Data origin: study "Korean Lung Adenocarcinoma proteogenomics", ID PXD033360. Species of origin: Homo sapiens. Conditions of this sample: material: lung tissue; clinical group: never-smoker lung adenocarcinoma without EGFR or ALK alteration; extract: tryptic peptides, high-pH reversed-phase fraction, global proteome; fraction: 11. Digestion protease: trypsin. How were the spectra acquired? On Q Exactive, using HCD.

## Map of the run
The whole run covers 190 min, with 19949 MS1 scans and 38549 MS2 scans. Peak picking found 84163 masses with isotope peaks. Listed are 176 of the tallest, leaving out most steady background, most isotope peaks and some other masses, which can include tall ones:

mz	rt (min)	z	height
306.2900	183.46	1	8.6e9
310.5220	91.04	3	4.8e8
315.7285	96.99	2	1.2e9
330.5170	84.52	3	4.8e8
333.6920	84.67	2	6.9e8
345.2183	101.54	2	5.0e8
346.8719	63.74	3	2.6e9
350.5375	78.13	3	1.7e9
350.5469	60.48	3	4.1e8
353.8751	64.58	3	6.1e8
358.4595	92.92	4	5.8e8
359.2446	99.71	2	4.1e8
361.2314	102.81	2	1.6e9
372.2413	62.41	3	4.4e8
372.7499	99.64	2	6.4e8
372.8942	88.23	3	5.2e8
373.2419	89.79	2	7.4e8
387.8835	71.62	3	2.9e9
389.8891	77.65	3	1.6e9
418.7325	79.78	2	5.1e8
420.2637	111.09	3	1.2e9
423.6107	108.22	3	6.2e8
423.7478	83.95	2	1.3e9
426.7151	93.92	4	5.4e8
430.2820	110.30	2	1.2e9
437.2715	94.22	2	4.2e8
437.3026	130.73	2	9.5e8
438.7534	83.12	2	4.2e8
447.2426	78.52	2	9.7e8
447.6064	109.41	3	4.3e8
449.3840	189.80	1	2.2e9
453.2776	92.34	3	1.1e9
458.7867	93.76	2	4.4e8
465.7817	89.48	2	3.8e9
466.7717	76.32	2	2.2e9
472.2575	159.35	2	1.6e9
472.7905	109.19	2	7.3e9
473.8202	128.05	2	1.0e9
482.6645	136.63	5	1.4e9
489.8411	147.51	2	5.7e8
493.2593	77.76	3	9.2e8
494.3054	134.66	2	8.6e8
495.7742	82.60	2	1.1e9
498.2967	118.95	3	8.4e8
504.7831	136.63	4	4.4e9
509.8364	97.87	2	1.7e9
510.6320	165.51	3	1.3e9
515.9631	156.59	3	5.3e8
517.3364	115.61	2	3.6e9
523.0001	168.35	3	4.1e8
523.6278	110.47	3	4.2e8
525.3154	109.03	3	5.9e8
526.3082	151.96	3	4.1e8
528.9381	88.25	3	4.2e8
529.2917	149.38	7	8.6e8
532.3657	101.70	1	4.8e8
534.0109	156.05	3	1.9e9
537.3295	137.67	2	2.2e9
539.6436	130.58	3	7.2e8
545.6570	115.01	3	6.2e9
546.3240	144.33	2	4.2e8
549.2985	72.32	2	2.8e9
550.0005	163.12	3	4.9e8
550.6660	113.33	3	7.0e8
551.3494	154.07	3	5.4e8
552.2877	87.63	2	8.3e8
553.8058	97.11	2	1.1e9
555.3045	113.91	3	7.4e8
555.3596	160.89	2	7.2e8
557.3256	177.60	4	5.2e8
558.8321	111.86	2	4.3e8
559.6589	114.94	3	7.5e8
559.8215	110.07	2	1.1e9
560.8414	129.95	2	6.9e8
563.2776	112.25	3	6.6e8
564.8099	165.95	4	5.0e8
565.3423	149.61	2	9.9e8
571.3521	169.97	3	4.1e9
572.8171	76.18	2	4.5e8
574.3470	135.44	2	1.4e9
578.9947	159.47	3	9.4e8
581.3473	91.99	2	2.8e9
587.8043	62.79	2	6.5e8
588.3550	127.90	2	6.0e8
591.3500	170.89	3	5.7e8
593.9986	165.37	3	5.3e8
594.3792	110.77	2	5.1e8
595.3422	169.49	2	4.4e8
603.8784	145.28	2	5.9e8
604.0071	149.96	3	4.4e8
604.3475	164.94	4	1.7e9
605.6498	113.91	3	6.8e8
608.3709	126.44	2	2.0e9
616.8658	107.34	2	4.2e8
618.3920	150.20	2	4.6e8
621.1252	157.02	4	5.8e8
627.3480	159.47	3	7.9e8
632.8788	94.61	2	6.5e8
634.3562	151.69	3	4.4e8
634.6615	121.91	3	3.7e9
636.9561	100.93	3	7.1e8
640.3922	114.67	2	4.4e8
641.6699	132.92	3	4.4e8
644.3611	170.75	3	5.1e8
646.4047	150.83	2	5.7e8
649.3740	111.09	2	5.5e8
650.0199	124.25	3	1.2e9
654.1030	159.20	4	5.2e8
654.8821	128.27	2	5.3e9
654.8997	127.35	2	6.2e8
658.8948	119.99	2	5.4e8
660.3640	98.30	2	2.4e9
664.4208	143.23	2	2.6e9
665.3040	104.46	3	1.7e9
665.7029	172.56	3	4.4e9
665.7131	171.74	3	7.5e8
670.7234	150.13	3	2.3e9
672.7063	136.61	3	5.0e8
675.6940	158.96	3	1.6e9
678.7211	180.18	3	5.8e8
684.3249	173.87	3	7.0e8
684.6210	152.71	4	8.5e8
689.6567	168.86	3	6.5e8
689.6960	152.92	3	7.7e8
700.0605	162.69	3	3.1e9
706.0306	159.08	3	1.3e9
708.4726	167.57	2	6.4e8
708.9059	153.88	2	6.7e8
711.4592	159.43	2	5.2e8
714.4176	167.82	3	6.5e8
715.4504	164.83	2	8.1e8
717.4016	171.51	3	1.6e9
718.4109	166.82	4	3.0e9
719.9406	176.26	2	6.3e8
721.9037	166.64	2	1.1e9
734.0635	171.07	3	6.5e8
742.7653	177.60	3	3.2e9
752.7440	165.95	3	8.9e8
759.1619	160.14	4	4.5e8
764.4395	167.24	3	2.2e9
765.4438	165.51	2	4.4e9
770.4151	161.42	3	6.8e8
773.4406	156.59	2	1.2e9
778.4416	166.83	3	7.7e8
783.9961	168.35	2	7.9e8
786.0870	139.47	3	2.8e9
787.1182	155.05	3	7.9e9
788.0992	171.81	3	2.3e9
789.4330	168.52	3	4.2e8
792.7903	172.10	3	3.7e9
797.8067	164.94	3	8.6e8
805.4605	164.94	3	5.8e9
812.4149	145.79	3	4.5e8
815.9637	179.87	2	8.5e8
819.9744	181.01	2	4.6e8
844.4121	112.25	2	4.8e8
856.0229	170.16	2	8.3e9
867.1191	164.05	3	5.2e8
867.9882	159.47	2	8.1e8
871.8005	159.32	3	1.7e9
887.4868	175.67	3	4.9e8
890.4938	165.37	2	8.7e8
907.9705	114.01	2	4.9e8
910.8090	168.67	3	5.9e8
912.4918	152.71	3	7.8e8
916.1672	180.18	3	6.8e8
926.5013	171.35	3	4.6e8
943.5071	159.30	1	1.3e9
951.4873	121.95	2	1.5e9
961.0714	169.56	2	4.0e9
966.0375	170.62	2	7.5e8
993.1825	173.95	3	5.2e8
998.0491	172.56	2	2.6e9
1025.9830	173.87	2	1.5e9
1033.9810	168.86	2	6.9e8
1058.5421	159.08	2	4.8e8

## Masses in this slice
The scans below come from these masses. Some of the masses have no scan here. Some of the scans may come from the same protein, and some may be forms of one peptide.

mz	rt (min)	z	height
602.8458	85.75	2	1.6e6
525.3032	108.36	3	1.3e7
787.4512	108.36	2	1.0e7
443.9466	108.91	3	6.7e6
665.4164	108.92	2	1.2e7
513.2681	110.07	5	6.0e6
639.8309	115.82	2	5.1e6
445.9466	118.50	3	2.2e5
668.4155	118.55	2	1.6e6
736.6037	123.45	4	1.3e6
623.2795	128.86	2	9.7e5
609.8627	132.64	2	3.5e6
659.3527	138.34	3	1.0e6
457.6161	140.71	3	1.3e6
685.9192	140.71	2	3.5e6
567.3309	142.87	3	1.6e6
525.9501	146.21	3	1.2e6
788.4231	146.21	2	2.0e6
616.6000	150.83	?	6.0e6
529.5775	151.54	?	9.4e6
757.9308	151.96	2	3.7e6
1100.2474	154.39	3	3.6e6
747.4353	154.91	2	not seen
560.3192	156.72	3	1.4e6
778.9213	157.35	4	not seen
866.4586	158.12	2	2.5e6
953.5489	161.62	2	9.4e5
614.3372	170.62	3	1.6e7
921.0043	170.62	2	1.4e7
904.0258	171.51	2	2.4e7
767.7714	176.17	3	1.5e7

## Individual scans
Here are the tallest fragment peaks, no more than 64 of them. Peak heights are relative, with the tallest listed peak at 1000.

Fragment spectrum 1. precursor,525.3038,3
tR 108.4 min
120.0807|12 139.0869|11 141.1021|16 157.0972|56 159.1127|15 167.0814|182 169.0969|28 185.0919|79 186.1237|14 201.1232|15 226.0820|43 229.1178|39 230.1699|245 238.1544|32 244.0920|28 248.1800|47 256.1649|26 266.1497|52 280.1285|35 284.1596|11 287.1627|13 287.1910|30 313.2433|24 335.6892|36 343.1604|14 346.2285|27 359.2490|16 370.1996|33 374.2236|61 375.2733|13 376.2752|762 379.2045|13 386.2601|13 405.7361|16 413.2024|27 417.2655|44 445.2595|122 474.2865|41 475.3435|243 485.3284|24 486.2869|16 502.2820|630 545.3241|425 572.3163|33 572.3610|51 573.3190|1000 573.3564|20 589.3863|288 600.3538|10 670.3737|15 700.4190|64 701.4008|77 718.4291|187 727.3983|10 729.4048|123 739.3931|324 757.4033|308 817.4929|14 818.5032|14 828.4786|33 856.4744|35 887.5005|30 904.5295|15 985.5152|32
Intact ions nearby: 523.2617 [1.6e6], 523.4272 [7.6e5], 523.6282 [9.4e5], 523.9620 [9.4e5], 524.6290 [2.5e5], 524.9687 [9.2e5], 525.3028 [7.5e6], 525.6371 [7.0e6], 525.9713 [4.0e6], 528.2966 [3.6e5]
Explained peaks:
141.1021	int(AP-CO)
157.0972	int(PS-CO)
167.0814	int(PS-H2O)
169.0969	int(AP)
185.0919	int(PS)
201.1232	int(VE-CO)
226.0820	int(EN-H2O)
229.1178	int(VE)
230.1699	whole tag
244.0920	int(EN)
266.1497	int(PSV-H2O)
284.1596	int(PSV)
287.1910	b1
343.1604	int(VEN)
346.2285	a2
359.2490	y1-NH3
374.2236	b2
376.2752	y1
413.2024	int(PSVE)
417.2655	a3
445.2595	b3
474.2865	a4
475.3435	y2
502.2820	b4
545.3241	a5
572.3610	y3-NH3
573.3190	b5
589.3863	y3
670.3737	b6
700.4190	y4-H2O
701.4008	y4-NH3
718.4291	y4
729.4048	a7
739.3931	b7-H2O
757.4033	b7
817.4929	y5
818.5032	y5 isotope
828.4786	a8
856.4744	b8
887.5005	y6-NH3
904.5295	y6
985.5152	b9
Ranking:
  [+229.1629]-GSAGAPSVENVK[+229.1629] - 0.99

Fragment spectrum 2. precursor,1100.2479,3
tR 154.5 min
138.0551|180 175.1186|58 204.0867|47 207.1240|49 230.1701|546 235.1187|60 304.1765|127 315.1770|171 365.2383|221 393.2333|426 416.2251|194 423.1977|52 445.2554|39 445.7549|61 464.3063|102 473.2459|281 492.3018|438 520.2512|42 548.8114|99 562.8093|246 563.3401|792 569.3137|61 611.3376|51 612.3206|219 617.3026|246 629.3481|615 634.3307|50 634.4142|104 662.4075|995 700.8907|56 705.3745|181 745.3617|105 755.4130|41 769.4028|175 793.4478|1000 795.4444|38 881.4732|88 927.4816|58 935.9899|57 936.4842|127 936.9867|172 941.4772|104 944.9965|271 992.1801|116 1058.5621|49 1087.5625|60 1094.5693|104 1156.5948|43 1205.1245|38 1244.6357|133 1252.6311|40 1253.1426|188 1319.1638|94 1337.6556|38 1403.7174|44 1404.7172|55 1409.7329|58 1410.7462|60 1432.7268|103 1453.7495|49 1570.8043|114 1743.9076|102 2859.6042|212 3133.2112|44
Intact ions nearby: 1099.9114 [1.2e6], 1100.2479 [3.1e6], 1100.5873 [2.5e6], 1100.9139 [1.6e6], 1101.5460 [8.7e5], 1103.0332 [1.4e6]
Explained peaks:
175.1186	y1
207.1240	int(PH-CO)
230.1701	whole tag
235.1187	int(PH)
315.1770	y6^2
365.2383	a1
393.2333	b1
416.2251	y4
423.1977	int(HIGD)
445.2554	int(PPHI)
464.3063	a2
492.3018	b2
520.2512	int(PHIGD)
562.8093	b8^2
563.3401	b3
611.3376	y6-H2O
612.3206	y6-NH3
617.3026	int(PPHIGD)
629.3481	y6
634.4142	a4
662.4075	b4
705.3745	b11^2
769.4028	b12^2
793.4478	b5
935.9899	y18-H2O^2
936.4842	y18-NH3^2
936.9867	y18-NH3^2 isotope
941.4772	y9-NH3
944.9965	y18^2
1087.5625	y21^2
1244.6357	y24-NH3^2
1253.1426	y24^2
1403.7174	y27^2
1409.7329	b11
1410.7462	b11 isotope
1432.7268	y14-NH3
1743.9076	y17-NH3
Ranking:
  [+229.1629]-YVAVMPPHIGDQPLTGAYTVTLDGRGPSR picked at isotope +1 - 0.90

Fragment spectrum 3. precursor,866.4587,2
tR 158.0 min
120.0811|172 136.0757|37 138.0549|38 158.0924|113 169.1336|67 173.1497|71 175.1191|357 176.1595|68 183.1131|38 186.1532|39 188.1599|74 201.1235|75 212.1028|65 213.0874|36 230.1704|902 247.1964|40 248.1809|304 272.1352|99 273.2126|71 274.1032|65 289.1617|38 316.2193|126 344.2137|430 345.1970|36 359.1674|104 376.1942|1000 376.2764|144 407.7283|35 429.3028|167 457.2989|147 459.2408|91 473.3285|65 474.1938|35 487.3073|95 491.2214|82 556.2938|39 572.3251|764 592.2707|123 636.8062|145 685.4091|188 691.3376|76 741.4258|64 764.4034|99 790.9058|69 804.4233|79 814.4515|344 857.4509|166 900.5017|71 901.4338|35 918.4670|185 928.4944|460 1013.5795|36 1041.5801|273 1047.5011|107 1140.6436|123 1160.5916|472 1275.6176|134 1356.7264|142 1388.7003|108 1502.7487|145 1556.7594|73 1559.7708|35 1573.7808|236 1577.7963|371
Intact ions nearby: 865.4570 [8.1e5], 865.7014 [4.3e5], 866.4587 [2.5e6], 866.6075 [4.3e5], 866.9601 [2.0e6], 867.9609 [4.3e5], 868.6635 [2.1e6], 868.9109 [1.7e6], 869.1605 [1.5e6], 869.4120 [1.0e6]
Explained peaks:
158.0924	y1-NH3
175.1191	y1
183.1131	int(VT-H2O)
201.1235	int(VT)
230.1704	whole tag
272.1352	y2-NH3
289.1617	y2
316.2193	a1
344.2137	b1
359.1674	y3-NH3
376.1942	y3
429.3028	a2
457.2989	b2
474.1938	y4-NH3
491.2214	y4
572.3251	b3
592.2707	y5
685.4091	b4
691.3376	y6
804.4233	y7
814.4515	b5
857.4509	prec-H2O^2
900.5017	a6
901.4338	y8-NH3
918.4670	y8
928.4944	b6
1013.5795	a7
1041.5801	b7
1047.5011	y9
1140.6436	b8
1160.5916	y10
1275.6176	y11
1356.7264	b10
1388.7003	y12
Ranking:
  [+229.1629]-NLDLENLVTDSNR - 0.99

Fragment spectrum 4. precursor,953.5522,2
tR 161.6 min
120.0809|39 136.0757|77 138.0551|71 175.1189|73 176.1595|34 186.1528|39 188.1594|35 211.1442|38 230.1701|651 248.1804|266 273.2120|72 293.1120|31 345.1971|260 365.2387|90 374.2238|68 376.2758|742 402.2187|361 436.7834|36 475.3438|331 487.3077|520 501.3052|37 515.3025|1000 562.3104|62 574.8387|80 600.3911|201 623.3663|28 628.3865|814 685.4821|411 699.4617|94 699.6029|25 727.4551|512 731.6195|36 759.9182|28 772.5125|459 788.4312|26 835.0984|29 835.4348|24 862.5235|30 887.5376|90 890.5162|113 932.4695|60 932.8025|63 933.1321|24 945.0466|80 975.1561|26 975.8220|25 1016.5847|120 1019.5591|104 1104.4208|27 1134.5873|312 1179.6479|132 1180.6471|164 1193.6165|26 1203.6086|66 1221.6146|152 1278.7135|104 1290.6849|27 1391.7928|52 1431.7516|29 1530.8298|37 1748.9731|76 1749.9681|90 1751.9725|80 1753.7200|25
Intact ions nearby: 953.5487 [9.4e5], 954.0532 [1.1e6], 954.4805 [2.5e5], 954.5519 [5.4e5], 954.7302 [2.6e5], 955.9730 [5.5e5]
Explained peaks:
136.0757	immonium Y
211.1442	int(PL)
230.1701	whole tag
293.1120	int(YE)
345.1971	b1
374.2238	a2
376.2758	y1
402.2187	b2
475.3438	y2
487.3077	a3
515.3025	b3
600.3911	a4
628.3865	b4
685.4821	y4
699.4617	a5
727.4551	b5
772.5125	y5
862.5235	a6
887.5376	y6
890.5162	b6
1016.5847	y7
1019.5591	b7
1134.5873	b8
1179.6479	y8
1180.6471	y8 isotope
1193.6165	a9
1203.6086	b9-H2O
1221.6146	b9
1278.7135	y9
1391.7928	y10
1431.7516	b11
1530.8298	b12
Ranking:
  [+229.1629]-DGLIVYEDSPLVK[+229.1629] - 0.99

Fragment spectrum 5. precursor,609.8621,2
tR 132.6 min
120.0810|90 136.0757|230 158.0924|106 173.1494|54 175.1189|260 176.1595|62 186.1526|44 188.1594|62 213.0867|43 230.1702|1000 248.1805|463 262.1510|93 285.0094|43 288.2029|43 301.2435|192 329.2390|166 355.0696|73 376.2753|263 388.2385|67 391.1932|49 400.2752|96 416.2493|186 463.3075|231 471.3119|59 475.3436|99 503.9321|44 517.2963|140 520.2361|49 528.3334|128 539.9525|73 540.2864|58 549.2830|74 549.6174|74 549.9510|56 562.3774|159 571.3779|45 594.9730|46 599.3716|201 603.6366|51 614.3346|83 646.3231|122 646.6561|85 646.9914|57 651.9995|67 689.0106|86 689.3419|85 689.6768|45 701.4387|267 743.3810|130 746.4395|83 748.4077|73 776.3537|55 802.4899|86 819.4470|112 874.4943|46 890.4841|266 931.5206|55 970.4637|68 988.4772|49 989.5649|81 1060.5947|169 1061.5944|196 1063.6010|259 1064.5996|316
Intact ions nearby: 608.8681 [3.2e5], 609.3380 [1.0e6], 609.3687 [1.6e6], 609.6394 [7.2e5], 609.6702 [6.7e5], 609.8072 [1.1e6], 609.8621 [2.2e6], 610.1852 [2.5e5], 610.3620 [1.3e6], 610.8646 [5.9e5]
Explained peaks:
120.0810	immonium F
158.0924	y1-NH3
175.1189	y1
230.1702	whole tag
288.2029	y2
301.2435	a1
329.2390	b1
400.2752	b2
471.3119	b3
528.3334	b4
571.3779	a5
599.3716	b5
746.4395	b6
748.4077	y7
819.4470	y8
874.4943	b7
890.4841	y9
931.5206	b8
Ranking:
  [+229.1629]-VAAGAFQGLR - 0.99

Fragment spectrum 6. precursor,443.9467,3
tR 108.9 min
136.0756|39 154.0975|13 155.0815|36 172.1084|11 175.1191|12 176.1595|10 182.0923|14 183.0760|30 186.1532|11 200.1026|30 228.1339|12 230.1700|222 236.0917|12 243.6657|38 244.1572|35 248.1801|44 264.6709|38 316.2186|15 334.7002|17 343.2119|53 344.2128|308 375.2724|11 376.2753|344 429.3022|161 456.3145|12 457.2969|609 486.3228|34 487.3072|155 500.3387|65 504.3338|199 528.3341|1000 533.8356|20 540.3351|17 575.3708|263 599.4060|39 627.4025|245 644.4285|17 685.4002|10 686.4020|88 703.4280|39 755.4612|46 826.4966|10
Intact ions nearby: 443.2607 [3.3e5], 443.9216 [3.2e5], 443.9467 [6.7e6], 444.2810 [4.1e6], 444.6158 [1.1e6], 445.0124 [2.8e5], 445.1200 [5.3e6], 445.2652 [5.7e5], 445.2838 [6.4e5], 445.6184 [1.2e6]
Explained peaks:
172.1084	int(QA-CO)
200.1026	int(QA)
228.1339	int(VQ)
230.1700	whole tag
244.1572	y2-NH3^2
316.2186	a1
344.2128	b1
376.2753	y1
429.3022	a2
457.2969	b2
486.3228	y2-H2O
487.3072	y2-NH3
500.3387	a3
504.3338	y2
528.3341	b3
575.3708	y3
599.4060	a4
627.4025	b4
686.4020	y4-NH3
703.4280	y4
755.4612	b5
826.4966	b6
Ranking:
  [+229.1629]-NLAVQAQK[+229.1629] - 0.99

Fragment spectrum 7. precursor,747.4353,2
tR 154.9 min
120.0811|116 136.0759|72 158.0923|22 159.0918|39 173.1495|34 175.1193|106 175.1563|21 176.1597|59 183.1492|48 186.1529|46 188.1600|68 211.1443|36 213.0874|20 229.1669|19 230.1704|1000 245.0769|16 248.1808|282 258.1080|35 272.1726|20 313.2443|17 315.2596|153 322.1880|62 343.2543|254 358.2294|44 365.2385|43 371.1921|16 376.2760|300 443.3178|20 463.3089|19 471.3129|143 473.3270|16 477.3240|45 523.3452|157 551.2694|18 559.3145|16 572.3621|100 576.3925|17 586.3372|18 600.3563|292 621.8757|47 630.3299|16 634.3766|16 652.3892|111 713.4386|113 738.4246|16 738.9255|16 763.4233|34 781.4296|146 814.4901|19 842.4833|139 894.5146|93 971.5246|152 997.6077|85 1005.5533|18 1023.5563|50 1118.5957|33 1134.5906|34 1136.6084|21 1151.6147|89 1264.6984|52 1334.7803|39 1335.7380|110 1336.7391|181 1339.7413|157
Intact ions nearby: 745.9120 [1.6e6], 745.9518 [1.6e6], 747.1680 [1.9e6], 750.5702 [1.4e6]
Explained peaks:
120.0811	immonium F
230.1704	whole tag
258.1080	int(QE)
315.2596	a1
343.2543	b1
371.1921	int(QEI)
376.2760	y1
443.3178	a2
471.3129	b2
523.3452	y2
572.3621	a3
600.3563	b3
634.3766	y3-H2O
652.3892	y3
713.4386	b4
738.4246	prec-H2O^2
738.9255	prec-NH3^2
763.4233	y4-H2O
781.4296	y4
814.4901	a5
842.4833	b5
894.5146	y5
971.5246	b6
1005.5533	y6-H2O
1023.5563	y6
1118.5957	b7
1134.5906	y7-NH3
1151.6147	y7
Ranking:
  [+229.1629]-LQEIEEFK[+229.1629] - 0.99

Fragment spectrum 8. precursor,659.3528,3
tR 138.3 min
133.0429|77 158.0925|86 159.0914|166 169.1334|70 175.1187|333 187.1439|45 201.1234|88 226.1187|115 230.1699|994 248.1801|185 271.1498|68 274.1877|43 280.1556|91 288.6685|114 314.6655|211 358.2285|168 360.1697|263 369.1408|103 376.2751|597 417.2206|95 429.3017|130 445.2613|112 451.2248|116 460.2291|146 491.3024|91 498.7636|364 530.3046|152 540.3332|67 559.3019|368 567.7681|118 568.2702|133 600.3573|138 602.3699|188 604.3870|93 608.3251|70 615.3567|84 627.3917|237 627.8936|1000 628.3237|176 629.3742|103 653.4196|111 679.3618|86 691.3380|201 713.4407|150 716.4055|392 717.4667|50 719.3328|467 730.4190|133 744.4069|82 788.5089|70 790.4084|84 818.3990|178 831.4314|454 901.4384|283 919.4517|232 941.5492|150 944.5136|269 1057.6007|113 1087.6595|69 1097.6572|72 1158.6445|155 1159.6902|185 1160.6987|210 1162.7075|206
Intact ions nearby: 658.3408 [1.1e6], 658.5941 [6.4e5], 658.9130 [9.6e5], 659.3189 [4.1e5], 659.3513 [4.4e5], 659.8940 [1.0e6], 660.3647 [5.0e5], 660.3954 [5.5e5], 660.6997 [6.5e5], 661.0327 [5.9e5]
Explained peaks:
133.0429	immonium C(cam)
158.0925	y1-NH3
175.1187	y1
230.1699	whole tag
274.1877	y2
358.2285	b1
445.2613	b2
559.3019	b3
615.3567	y5
691.3380	a4
716.4055	y6
719.3328	b4
790.4084	a5
818.3990	b5
831.4314	y7
901.4384	b6-H2O
919.4517	b6
944.5136	y8
1057.6007	y9
1158.6445	y10
Ranking:
  [+229.1629]-QSNC[+57.0215]VTLLDTNQVVR - 0.99

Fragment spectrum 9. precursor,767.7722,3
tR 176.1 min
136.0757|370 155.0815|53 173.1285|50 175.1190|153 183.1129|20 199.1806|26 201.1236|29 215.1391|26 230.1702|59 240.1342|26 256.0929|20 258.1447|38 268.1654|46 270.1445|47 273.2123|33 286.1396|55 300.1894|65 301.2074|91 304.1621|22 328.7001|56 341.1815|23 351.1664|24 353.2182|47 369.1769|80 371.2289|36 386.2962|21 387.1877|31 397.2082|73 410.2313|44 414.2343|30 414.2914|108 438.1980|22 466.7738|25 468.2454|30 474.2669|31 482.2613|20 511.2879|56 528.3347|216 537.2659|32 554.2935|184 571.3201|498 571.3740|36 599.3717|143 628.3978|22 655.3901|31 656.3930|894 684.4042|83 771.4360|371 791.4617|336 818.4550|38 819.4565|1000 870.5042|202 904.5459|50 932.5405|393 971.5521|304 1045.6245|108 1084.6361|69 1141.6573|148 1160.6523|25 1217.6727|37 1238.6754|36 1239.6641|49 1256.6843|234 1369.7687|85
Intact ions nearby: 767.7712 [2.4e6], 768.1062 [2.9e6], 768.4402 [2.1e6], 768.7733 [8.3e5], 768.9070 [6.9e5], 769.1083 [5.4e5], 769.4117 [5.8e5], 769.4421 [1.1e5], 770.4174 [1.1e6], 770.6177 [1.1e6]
Explained peaks:
136.0757	immonium Y
155.0815	int(PG)
173.1285	int(TV-CO)
175.1190	y1
183.1129	int(TV-H2O)
201.1236	int(TV)
215.1391	int(LT)
230.1702	whole tag
268.1654	int(IPG)
273.2123	a1
286.1396	int(LN[+0.9840]G)
300.1894	int(VSI)
301.2074	b1
304.1621	y2
371.2289	int(GLTV)
386.2962	a2
387.1877	int(N[+0.9840]GLT)
397.2082	int(PGLE)
414.2914	b2
474.2669	y4
528.3347	b3
554.2935	y5-NH3
571.3201	y5
571.3740	a4
599.3717	b4
628.3978	a5
656.3930	b5
684.4042	y6
771.4360	y7
791.4617	a6
819.4565	b6
870.5042	y8
904.5459	a7
932.5405	b7
971.5521	y9
1045.6245	b8
1084.6361	y10
1141.6573	y11
1160.6523	b9
1217.6727	b10
1238.6754	y12-H2O
1239.6641	y12-NH3
1256.6843	y12
1369.7687	y13
Ranking:
  [+229.1629]-ALNAGYILN[+0.9840]GLTVSIPGLER - 0.99

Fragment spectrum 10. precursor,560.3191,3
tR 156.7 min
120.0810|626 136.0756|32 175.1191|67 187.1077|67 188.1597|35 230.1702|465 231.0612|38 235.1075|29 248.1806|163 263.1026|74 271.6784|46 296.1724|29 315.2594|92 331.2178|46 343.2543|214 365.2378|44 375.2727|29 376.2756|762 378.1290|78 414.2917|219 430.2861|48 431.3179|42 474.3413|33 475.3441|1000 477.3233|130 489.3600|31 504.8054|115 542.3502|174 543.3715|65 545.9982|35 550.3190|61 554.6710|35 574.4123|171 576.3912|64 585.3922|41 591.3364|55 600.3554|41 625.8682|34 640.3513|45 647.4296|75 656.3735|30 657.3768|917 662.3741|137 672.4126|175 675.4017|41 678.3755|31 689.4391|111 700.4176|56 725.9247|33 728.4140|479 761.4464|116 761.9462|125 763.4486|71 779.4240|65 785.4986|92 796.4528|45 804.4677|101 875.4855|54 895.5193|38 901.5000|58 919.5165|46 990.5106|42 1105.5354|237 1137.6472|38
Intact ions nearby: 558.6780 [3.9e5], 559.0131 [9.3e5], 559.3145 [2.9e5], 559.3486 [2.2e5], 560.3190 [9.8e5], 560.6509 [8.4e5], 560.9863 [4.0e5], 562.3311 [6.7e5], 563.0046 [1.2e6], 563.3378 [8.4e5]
Explained peaks:
120.0810	immonium F
230.1702	whole tag
231.0612	int(DD)
235.1075	int(FD-CO)
263.1026	int(FD)
315.2594	a1
343.2543	b1
376.2756	y1
378.1290	int(FDD)
414.2917	b2
475.3441	y2
542.3502	b3
574.4123	y3
640.3513	b4-NH3
657.3768	b4
672.4126	y4-NH3
689.4391	y4
700.4176	a5
728.4140	b5
804.4677	y5
875.4855	b6
990.5106	b7
1105.5354	b8
Ranking:
  [+229.1629]-IAQDAFDDVVK[+229.1629] - 0.99

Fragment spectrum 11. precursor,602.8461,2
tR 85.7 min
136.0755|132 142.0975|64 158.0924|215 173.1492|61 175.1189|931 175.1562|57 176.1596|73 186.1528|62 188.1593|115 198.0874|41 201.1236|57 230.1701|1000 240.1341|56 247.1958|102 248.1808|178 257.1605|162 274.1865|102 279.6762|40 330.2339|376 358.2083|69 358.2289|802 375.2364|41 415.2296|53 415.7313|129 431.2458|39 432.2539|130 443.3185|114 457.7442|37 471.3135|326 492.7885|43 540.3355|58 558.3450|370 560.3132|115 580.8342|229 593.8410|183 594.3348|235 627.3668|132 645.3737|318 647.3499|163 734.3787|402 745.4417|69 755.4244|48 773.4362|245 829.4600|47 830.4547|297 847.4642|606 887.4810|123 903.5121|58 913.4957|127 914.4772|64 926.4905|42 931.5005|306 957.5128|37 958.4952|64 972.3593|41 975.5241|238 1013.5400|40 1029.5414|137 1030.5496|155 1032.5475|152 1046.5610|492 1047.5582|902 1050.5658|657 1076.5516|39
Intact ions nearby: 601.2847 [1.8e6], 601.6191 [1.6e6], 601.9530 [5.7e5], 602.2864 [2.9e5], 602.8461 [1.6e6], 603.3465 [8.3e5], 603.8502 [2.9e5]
Explained peaks:
158.0924	y1-NH3
175.1189	y1
201.1236	int(LS)
230.1701	whole tag
257.1605	y2-NH3
274.1865	y2
330.2339	a1
358.2083	y3-NH3
358.2289	b1
375.2364	y3
415.2296	y4-NH3
432.2539	y4
443.3185	a2
471.3135	b2
540.3355	b3-H2O
558.3450	b3
560.3132	y5
593.8410	prec-H2O^2
594.3348	prec-NH3^2
627.3668	b4-H2O
645.3737	b4
647.3499	y6
734.3787	y7
745.4417	a5
755.4244	b5-H2O
773.4362	b5
829.4600	y8-H2O
830.4547	b6
847.4642	y8
903.5121	a7
913.4957	b7-H2O
914.4772	b7-NH3
931.5005	b7
1013.5400	b8-NH3
Ranking:
  [+229.1629]-QLSSQGTVR - 0.99

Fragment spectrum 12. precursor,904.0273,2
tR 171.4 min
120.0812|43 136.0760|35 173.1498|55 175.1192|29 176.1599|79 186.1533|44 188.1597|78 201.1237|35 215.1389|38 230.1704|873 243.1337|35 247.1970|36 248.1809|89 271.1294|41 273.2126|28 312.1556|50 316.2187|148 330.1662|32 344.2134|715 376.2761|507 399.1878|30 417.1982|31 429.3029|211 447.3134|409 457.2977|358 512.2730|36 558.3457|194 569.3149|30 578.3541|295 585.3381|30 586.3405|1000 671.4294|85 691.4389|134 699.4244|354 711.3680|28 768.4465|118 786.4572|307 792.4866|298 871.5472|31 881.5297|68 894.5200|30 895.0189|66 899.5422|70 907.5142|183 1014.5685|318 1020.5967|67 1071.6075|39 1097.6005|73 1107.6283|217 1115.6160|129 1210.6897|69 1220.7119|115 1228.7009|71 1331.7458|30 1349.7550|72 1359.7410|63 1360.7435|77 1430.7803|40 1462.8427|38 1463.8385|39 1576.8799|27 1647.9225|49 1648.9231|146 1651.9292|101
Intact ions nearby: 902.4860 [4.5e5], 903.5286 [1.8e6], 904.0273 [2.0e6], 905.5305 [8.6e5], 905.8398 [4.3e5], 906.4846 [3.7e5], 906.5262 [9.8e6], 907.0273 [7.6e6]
Explained peaks:
201.1237	int(IS)
215.1389	int(TL)
230.1704	whole tag
243.1337	int(LE)
312.1556	int(EIS-H2O)
316.2187	a1
330.1662	int(EIS)
344.2134	b1
376.2761	y1
417.1982	int(SIDT)
429.3029	a2
447.3134	y2
457.2977	b2
558.3457	a3
569.3149	b3-NH3
578.3541	y3
586.3405	b3
671.4294	a4
691.4389	y4
699.4244	b4
768.4465	b5-H2O
786.4572	b5
792.4866	y5
871.5472	a6
881.5297	b6-H2O
894.5200	prec-H2O^2
895.0189	prec-NH3^2
899.5422	b6
907.5142	y6
1014.5685	b7
1020.5967	y7
1097.6005	b8-H2O
1107.6283	y8
1115.6160	b8
1210.6897	b9-H2O
1220.7119	y9
1228.7009	b9
1331.7458	y10-H2O
1349.7550	y10
1359.7410	b10
1360.7435	b10 isotope
1430.7803	b11
1462.8427	y11
1463.8385	y11 isotope
Ranking:
  [+229.1629]-NLEISIDTLMAK[+229.1629] picked at isotope +1 - 0.99

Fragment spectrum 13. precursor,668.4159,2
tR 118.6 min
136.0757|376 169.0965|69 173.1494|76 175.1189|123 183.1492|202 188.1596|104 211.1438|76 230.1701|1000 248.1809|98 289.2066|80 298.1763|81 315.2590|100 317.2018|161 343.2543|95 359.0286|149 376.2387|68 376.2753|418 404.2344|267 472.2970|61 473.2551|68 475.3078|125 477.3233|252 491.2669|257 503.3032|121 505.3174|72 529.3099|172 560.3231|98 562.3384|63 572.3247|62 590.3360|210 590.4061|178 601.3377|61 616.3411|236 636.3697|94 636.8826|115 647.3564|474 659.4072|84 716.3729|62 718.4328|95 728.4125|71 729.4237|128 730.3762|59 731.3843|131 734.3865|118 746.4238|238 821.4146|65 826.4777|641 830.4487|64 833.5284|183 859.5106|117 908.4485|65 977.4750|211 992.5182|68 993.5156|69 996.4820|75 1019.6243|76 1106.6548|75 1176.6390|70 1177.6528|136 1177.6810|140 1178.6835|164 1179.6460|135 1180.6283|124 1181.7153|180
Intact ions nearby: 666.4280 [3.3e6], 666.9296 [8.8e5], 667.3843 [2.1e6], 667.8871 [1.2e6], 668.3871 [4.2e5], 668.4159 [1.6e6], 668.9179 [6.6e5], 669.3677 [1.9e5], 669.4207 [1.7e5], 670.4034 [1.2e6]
Explained peaks:
230.1701	whole tag
289.2066	a1
317.2018	b1
376.2387	a2
376.2753	y1
404.2344	b2
475.3078	a3
477.3233	y2
503.3032	b3
560.3231	b4
590.4061	y3
647.3564	b5
659.4072	prec-H2O^2
718.4328	a6
728.4125	b6-H2O
746.4238	b6
833.5284	y6
859.5106	b7
1019.6243	y8
Ranking:
  [+229.1629]-SSVGSVITK[+229.1629] - 0.99

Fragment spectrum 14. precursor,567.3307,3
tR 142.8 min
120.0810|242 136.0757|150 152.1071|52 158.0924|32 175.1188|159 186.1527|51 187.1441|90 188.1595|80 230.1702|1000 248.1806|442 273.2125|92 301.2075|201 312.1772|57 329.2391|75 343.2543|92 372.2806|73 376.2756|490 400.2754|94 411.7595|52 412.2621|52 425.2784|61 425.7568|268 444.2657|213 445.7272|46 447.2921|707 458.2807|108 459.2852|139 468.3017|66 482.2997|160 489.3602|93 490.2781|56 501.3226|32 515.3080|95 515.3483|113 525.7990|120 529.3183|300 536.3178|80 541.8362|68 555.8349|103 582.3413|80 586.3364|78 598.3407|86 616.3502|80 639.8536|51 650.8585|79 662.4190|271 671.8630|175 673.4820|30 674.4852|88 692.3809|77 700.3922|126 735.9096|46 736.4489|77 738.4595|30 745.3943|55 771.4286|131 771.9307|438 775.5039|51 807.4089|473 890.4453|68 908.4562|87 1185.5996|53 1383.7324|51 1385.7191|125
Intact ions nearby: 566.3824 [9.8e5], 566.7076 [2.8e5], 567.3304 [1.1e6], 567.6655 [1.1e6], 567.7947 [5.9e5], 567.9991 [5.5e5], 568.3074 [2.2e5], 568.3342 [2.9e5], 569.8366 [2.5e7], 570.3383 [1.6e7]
Explained peaks:
120.0810	immonium F
136.0757	immonium Y
230.1702	whole tag
273.2125	a1
301.2075	b1
372.2806	a2
376.2756	y1
400.2754	b2
447.2921	y5^2
501.3226	a3
515.3483	y2-NH3
529.3183	b3
586.3364	y7^2
650.8585	y8^2
662.4190	y3-NH3
692.3809	b4
700.3922	y9^2
775.5039	y4-NH3
807.4089	b5
890.4453	b6-H2O
908.4562	b6
Ranking:
  [+229.1629]-AVEYDTLFRK[+229.1629] - 0.99

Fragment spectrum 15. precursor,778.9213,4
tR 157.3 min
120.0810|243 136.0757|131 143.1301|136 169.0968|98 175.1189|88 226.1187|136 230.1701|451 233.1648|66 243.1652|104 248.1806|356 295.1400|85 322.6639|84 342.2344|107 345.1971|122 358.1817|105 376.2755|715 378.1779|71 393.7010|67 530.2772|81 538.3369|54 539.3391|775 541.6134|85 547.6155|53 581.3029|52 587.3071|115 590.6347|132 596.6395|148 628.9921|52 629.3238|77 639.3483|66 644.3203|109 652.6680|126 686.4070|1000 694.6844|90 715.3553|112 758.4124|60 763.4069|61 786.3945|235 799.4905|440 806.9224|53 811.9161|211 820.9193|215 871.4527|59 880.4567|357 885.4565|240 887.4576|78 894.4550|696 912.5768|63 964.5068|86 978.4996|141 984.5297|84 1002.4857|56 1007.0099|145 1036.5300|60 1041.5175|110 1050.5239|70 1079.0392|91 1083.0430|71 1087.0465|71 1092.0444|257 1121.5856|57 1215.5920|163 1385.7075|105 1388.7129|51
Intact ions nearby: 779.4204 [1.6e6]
Explained peaks:
120.0810	immonium F
136.0757	immonium Y
169.0968	int(PA)
226.1187	int(PAG)
230.1701	whole tag
345.1971	b1
376.2755	y1
530.2772	b3
539.3391	y2
547.6155	b13^3
596.6395	b14^3
628.9921	b15^3
629.3238	b15^3 isotope
639.3483	b10^2
644.3203	b4
652.6680	b16^3
686.4070	y3
715.3553	b5
786.3945	b6
799.4905	y4
811.9161	b13-H2O^2
820.9193	b13^2
885.4565	b7
894.4550	b14^2
912.5768	y5
978.4996	b16^2
984.5297	b8
1007.0099	b17^2
1041.5175	b18-H2O^2
1050.5239	b18^2
1092.0444	b19-H2O^2
1121.5856	b9
Ranking:
  [+229.1629]-N[+0.9840]GQNAAVVHRFESFPAGSTLIFYK[+229.1629] - 0.99

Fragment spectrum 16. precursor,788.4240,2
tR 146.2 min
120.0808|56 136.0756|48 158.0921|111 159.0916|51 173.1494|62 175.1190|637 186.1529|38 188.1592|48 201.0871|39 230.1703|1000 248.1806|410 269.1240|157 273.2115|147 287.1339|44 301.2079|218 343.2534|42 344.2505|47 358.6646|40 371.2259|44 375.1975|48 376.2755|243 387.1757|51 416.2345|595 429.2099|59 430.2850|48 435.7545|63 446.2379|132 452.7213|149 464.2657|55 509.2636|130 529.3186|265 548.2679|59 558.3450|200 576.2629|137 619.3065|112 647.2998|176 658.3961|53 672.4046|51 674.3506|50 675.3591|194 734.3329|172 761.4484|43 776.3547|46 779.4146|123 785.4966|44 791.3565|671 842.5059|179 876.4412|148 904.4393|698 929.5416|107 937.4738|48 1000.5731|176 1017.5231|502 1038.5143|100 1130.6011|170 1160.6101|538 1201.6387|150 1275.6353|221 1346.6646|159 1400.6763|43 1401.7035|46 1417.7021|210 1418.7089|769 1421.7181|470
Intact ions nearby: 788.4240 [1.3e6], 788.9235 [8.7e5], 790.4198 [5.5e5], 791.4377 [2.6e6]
Explained peaks:
158.0921	y1-NH3
175.1190	y1
201.0871	int(AE)
230.1703	whole tag
273.2115	a1
287.1339	y2-NH3
301.2079	b1
371.2259	int(SGIL)
375.1975	y3
416.2345	b2
429.2099	y4-NH3
446.2379	y4
548.2679	a3
576.2629	b3
619.3065	a4
647.2998	b4
672.4046	y6
734.3329	b5
779.4146	prec-H2O^2
785.4966	y7
791.3565	b6
842.5059	y8
876.4412	a7
904.4393	b7
929.5416	y9
1000.5731	y10
1017.5231	b8
1130.6011	b9
1160.6101	y11
1201.6387	b10
1275.6353	y12
1401.7035	b12
Ranking:
  [+229.1629]-ADC[+57.0215]ASGILLAAER - 0.99

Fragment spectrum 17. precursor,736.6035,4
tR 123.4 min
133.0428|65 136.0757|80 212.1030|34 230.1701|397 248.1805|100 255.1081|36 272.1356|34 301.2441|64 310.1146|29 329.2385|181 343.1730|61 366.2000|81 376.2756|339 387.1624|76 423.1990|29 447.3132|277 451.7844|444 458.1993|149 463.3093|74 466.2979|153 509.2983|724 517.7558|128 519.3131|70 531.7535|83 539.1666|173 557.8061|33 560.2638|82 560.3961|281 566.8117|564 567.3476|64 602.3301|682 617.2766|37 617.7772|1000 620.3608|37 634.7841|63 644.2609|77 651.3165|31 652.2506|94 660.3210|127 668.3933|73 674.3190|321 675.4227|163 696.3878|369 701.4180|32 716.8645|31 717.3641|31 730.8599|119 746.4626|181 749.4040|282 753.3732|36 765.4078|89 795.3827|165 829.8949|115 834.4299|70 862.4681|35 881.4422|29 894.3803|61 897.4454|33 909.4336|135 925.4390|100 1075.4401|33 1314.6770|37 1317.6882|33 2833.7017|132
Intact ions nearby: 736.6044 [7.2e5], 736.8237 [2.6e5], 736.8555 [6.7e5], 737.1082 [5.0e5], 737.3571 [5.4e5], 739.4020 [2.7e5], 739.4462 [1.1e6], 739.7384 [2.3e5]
Explained peaks: -
Ranking: unknown

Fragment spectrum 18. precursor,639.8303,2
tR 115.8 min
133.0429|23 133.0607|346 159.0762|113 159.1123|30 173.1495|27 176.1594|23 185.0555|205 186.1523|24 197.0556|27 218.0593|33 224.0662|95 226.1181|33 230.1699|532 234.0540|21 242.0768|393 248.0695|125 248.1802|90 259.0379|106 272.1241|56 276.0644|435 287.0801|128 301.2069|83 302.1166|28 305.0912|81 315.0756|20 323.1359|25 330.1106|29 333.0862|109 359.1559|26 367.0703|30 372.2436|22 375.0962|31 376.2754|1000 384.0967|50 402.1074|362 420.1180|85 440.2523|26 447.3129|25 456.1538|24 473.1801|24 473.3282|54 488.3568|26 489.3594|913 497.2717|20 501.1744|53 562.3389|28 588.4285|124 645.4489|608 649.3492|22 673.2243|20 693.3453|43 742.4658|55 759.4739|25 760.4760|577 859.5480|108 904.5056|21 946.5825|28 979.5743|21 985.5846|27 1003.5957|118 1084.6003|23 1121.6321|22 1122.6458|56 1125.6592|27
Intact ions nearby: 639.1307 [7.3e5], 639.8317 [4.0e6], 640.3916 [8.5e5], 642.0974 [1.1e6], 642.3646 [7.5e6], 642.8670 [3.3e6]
Explained peaks:
133.0429	immonium C(cam)
218.0593	int(C[+57.0215]G)
230.1699	whole tag
248.0695	a2
272.1241	int(VDG)
276.0644	b2
305.0912	a3
315.0756	b3-H2O
333.0862	b3
359.1559	int(GSVD)
376.2754	y1
402.1074	b4-H2O
420.1180	b4
489.3594	y2
501.1744	b5-H2O
588.4285	y3
645.4489	y4
673.2243	b7-H2O
742.4658	y5-H2O
760.4760	y5
859.5480	y6
946.5825	y7
985.5846	y8-H2O
1003.5957	y8
Ranking:
  DC[+57.0215]GSVDGVIK[+229.1629] - 0.99

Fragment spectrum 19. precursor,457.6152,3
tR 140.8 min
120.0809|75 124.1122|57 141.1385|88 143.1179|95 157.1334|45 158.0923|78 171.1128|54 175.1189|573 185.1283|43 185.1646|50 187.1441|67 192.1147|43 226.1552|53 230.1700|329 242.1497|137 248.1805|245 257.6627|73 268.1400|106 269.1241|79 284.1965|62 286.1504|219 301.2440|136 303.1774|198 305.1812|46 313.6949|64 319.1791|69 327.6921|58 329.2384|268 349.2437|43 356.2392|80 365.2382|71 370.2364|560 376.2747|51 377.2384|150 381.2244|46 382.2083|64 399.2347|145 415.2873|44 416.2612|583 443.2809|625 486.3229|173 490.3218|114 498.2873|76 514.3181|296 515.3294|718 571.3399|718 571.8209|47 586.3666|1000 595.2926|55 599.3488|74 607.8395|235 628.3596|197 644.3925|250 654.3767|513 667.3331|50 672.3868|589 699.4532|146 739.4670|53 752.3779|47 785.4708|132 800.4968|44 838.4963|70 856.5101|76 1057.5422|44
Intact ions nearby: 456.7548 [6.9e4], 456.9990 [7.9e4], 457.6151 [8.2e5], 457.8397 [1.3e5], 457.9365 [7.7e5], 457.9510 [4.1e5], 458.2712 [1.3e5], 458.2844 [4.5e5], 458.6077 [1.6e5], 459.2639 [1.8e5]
Explained peaks:
143.1179	int(AV-CO)
157.1334	int(LA-CO)
158.0923	y1-NH3
171.1128	int(AV)
175.1189	y1
185.1283	int(LA)
230.1700	whole tag
242.1497	int(LQ)
284.1965	int(LAV)
286.1504	y2-NH3
301.2440	a1
303.1774	y2
329.2384	b1
399.2347	y3-NH3
415.2873	a2
416.2612	y3
443.2809	b2
486.3229	a3
514.3181	b3
515.3294	y4
571.3399	b4
586.3666	y5
644.3925	a5
654.3767	b5-H2O
672.3868	b5
699.4532	y6
785.4708	b6
800.4968	y7
838.4963	b7-H2O
856.5101	b7
Ranking:
  [+229.1629]-VNAGTLAVLQR - 0.99

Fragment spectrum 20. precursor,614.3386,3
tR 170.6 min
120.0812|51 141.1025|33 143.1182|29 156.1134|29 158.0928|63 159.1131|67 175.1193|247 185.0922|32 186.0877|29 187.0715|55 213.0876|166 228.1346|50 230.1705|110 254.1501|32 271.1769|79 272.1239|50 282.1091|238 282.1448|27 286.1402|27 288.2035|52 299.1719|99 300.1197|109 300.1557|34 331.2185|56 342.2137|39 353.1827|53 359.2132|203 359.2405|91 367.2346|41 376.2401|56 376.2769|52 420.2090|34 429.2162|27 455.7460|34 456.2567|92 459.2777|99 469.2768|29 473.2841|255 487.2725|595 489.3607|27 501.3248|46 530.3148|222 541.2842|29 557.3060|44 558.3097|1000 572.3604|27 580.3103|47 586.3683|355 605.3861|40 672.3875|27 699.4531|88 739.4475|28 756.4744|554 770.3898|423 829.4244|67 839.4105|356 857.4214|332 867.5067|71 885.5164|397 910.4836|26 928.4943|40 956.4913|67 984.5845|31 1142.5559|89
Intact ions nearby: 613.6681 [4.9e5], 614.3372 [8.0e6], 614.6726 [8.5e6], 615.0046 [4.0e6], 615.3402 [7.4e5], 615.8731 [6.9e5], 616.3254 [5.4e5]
Explained peaks:
158.0928	y1-NH3
175.1193	y1
185.0922	int(PD-CO)
186.0877	int(NA)
187.0715	int(EG)
213.0876	int(PD)
228.1346	int(LN)
230.1705	whole tag
271.1769	y2-NH3
282.1091	int(PDS-H2O)
282.1448	int(EGL-H2O)
286.1402	int(VEG)
288.2035	y2
299.1719	int(LNA)
300.1197	int(PDS)
300.1557	int(EGL)
331.2185	a1
342.2137	y3-NH3
359.2132	b1
359.2405	y3
456.2567	y4-NH3
459.2777	a2
473.2841	y4
487.2725	b2
530.3148	a3
541.2842	b3-NH3
558.3097	b3
586.3683	y5
699.4531	y6
739.4475	y7-NH3
756.4744	y7
770.3898	b5
829.4244	a6
839.4105	b6-H2O
857.4214	b6
867.5067	y8-H2O
885.5164	y8
928.4943	a7
956.4913	b7
984.5845	y9
1142.5559	b9
Ranking:
  [+229.1629]-EQAPDSVEGLLNALR - 0.99

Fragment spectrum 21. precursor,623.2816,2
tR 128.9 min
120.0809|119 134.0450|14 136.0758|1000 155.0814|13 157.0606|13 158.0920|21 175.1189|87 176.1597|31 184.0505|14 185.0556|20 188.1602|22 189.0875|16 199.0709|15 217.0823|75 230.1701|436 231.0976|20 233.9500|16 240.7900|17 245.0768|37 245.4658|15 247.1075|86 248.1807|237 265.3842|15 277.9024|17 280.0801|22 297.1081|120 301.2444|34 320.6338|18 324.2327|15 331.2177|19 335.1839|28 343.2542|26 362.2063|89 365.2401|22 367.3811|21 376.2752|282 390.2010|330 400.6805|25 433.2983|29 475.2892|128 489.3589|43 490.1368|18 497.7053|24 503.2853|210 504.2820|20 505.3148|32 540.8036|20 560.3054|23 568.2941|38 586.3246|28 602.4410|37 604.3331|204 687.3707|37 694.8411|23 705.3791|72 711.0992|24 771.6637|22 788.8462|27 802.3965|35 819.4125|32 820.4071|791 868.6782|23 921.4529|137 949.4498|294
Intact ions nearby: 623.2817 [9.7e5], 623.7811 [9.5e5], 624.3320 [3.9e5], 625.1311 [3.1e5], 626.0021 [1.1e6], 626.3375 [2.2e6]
Explained peaks:
134.0450	y1
136.0758	immonium Y
189.0875	int(TD-CO)
199.0709	int(TD-H2O)
217.0823	int(TD)
230.1701	whole tag
245.0768	int(DE)
297.1081	y2
362.2063	a1
390.2010	b1
475.2892	a2
503.2853	b2
586.3246	b3-H2O
604.3331	b3
687.3707	b4-H2O
705.3791	b4
802.3965	b5-H2O
820.4071	b5
921.4529	a6
949.4498	b6
Ranking:
  [+229.1629]-C[+57.0215]LTTDEYD - 0.99

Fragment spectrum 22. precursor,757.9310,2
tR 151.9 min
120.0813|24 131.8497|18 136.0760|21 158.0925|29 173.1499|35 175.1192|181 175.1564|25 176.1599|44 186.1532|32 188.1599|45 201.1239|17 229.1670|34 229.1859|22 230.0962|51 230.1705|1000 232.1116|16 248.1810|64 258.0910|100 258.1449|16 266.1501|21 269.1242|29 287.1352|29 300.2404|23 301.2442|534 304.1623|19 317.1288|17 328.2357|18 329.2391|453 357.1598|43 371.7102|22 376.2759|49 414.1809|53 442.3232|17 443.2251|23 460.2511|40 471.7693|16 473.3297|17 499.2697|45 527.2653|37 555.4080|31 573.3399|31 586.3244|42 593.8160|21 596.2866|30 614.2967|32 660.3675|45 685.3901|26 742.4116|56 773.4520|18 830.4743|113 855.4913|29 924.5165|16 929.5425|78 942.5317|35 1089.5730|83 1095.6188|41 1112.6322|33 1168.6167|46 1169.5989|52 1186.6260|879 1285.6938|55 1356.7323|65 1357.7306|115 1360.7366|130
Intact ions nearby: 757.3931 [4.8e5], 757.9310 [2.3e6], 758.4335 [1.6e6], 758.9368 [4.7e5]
Explained peaks:
158.0925	y1-NH3
175.1192	y1
201.1239	int(LS)
230.0962	int(PC[+57.0215]-CO)
230.1705	whole tag
258.0910	int(PC[+57.0215])
258.1449	int(GLS)
287.1352	y2-NH3
301.2442	a1
304.1623	y2
317.1288	int(C[+57.0215]VG)
329.2391	b1
357.1598	int(PC[+57.0215]V)
414.1809	int(PC[+57.0215]VG)
443.2251	y4-NH3
460.2511	y4
527.2653	int(PC[+57.0215]VGL)
573.3399	y5
586.3244	b3
593.8160	y11^2
614.2967	int(PC[+57.0215]VGLS)
660.3675	y6
685.3901	b4
742.4116	b5
773.4520	y7
830.4743	y8
855.4913	b6
924.5165	b7-H2O
929.5425	y9
942.5317	b7
1089.5730	y10
1112.6322	b9
1168.6167	y11-H2O
1169.5989	y11-NH3
1186.6260	y11
Ranking:
  [+229.1629]-VPC[+57.0215]VGLSIGVER - 0.99

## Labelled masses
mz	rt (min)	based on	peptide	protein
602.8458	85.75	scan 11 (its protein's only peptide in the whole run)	[+229.1629]-QLSSQGTVR	MKRN2 (rests on one peptide)
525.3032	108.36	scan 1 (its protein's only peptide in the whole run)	[+229.1629]-GSAGAPSVENVK[+229.1629]	PPM1A (rests on one peptide)
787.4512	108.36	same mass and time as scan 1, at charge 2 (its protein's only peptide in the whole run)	[+229.1629]-GSAGAPSVENVK[+229.1629]	PPM1A (rests on one peptide)
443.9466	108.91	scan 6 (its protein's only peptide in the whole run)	[+229.1629]-NLAVQAQK[+229.1629]	TNFAIP8 (rests on one peptide)
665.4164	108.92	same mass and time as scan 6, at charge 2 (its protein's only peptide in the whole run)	[+229.1629]-NLAVQAQK[+229.1629]	TNFAIP8 (rests on one peptide)
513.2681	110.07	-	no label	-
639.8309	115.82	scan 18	DC[+57.0215]GSVDGVIK[+229.1629]	NPC2
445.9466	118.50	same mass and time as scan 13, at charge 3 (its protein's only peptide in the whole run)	[+229.1629]-SSVGSVITK[+229.1629]	TPD52 (rests on one peptide)
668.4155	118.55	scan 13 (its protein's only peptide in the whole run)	[+229.1629]-SSVGSVITK[+229.1629]	TPD52 (rests on one peptide)
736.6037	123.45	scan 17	no label	-
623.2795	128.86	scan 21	[+229.1629]-C[+57.0215]LTTDEYD	BLVRB
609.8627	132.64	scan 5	[+229.1629]-VAAGAFQGLR	LRG1
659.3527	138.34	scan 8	[+229.1629]-QSNC[+57.0215]VTLLDTNQVVR	VWA8
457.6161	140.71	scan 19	[+229.1629]-VNAGTLAVLQR	VWA8
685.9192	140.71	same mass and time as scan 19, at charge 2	[+229.1629]-VNAGTLAVLQR	VWA8
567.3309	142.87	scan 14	[+229.1629]-AVEYDTLFRK[+229.1629]	AP1G2
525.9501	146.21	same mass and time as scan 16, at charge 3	[+229.1629]-ADC[+57.0215]ASGILLAAER	AP1G2
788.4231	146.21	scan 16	[+229.1629]-ADC[+57.0215]ASGILLAAER	AP1G2
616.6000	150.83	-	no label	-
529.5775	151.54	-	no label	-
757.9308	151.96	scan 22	[+229.1629]-VPC[+57.0215]VGLSIGVER	HARS1 (or a close relative)
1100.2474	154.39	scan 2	[+229.1629]-YVAVMPPHIGDQPLTGAYTVTLDGRGPSR picked at isotope +1	BLVRB
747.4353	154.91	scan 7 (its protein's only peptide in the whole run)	[+229.1629]-LQEIEEFK[+229.1629]	PET100 (rests on one peptide)
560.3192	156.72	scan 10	[+229.1629]-IAQDAFDDVVK[+229.1629]	FMNL2
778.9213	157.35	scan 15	[+229.1629]-N[+0.9840]GQNAAVVHRFESFPAGSTLIFYK[+229.1629]	TOR1AIP1
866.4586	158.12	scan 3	[+229.1629]-NLDLENLVTDSNR	COPG1
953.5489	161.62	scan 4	[+229.1629]-DGLIVYEDSPLVK[+229.1629]	VWA8
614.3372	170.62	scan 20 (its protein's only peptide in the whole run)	[+229.1629]-EQAPDSVEGLLNALR	CYRIA (rests on one peptide)
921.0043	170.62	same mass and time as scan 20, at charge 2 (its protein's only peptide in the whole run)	[+229.1629]-EQAPDSVEGLLNALR	CYRIA (rests on one peptide)
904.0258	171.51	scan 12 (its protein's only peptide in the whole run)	[+229.1629]-NLEISIDTLMAK[+229.1629] picked at isotope +1	MYO6 (rests on one peptide)
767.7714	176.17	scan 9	[+229.1629]-ALNAGYILN[+0.9840]GLTVSIPGLER	COPG1

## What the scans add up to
- Scans 2 and 21: 2 peptides of Flavin reductase (NADPH) (BLVRB, P30043). These scans cover residues 146-174 and 188-195 of its 206 residues.
- Scans 3 and 9: 2 peptides of Coatomer subunit gamma-1 (COPG1, Q9Y678). These scans cover residues 326-338 and 541-560 of its 874 residues.
- Scans 4, 8 and 19: 3 peptides of von Willebrand factor A domain-containing protein 8 (VWA8, A3KMH1). These scans cover residues 519-529, 824-836 and 1413-1427 of its 1905 residues.
- Scans 14 and 16: 2 peptides of AP-1 complex subunit gamma-like 2 (AP1G2, O75843). These scans cover residues 399-411 and 564-573 of its 785 residues.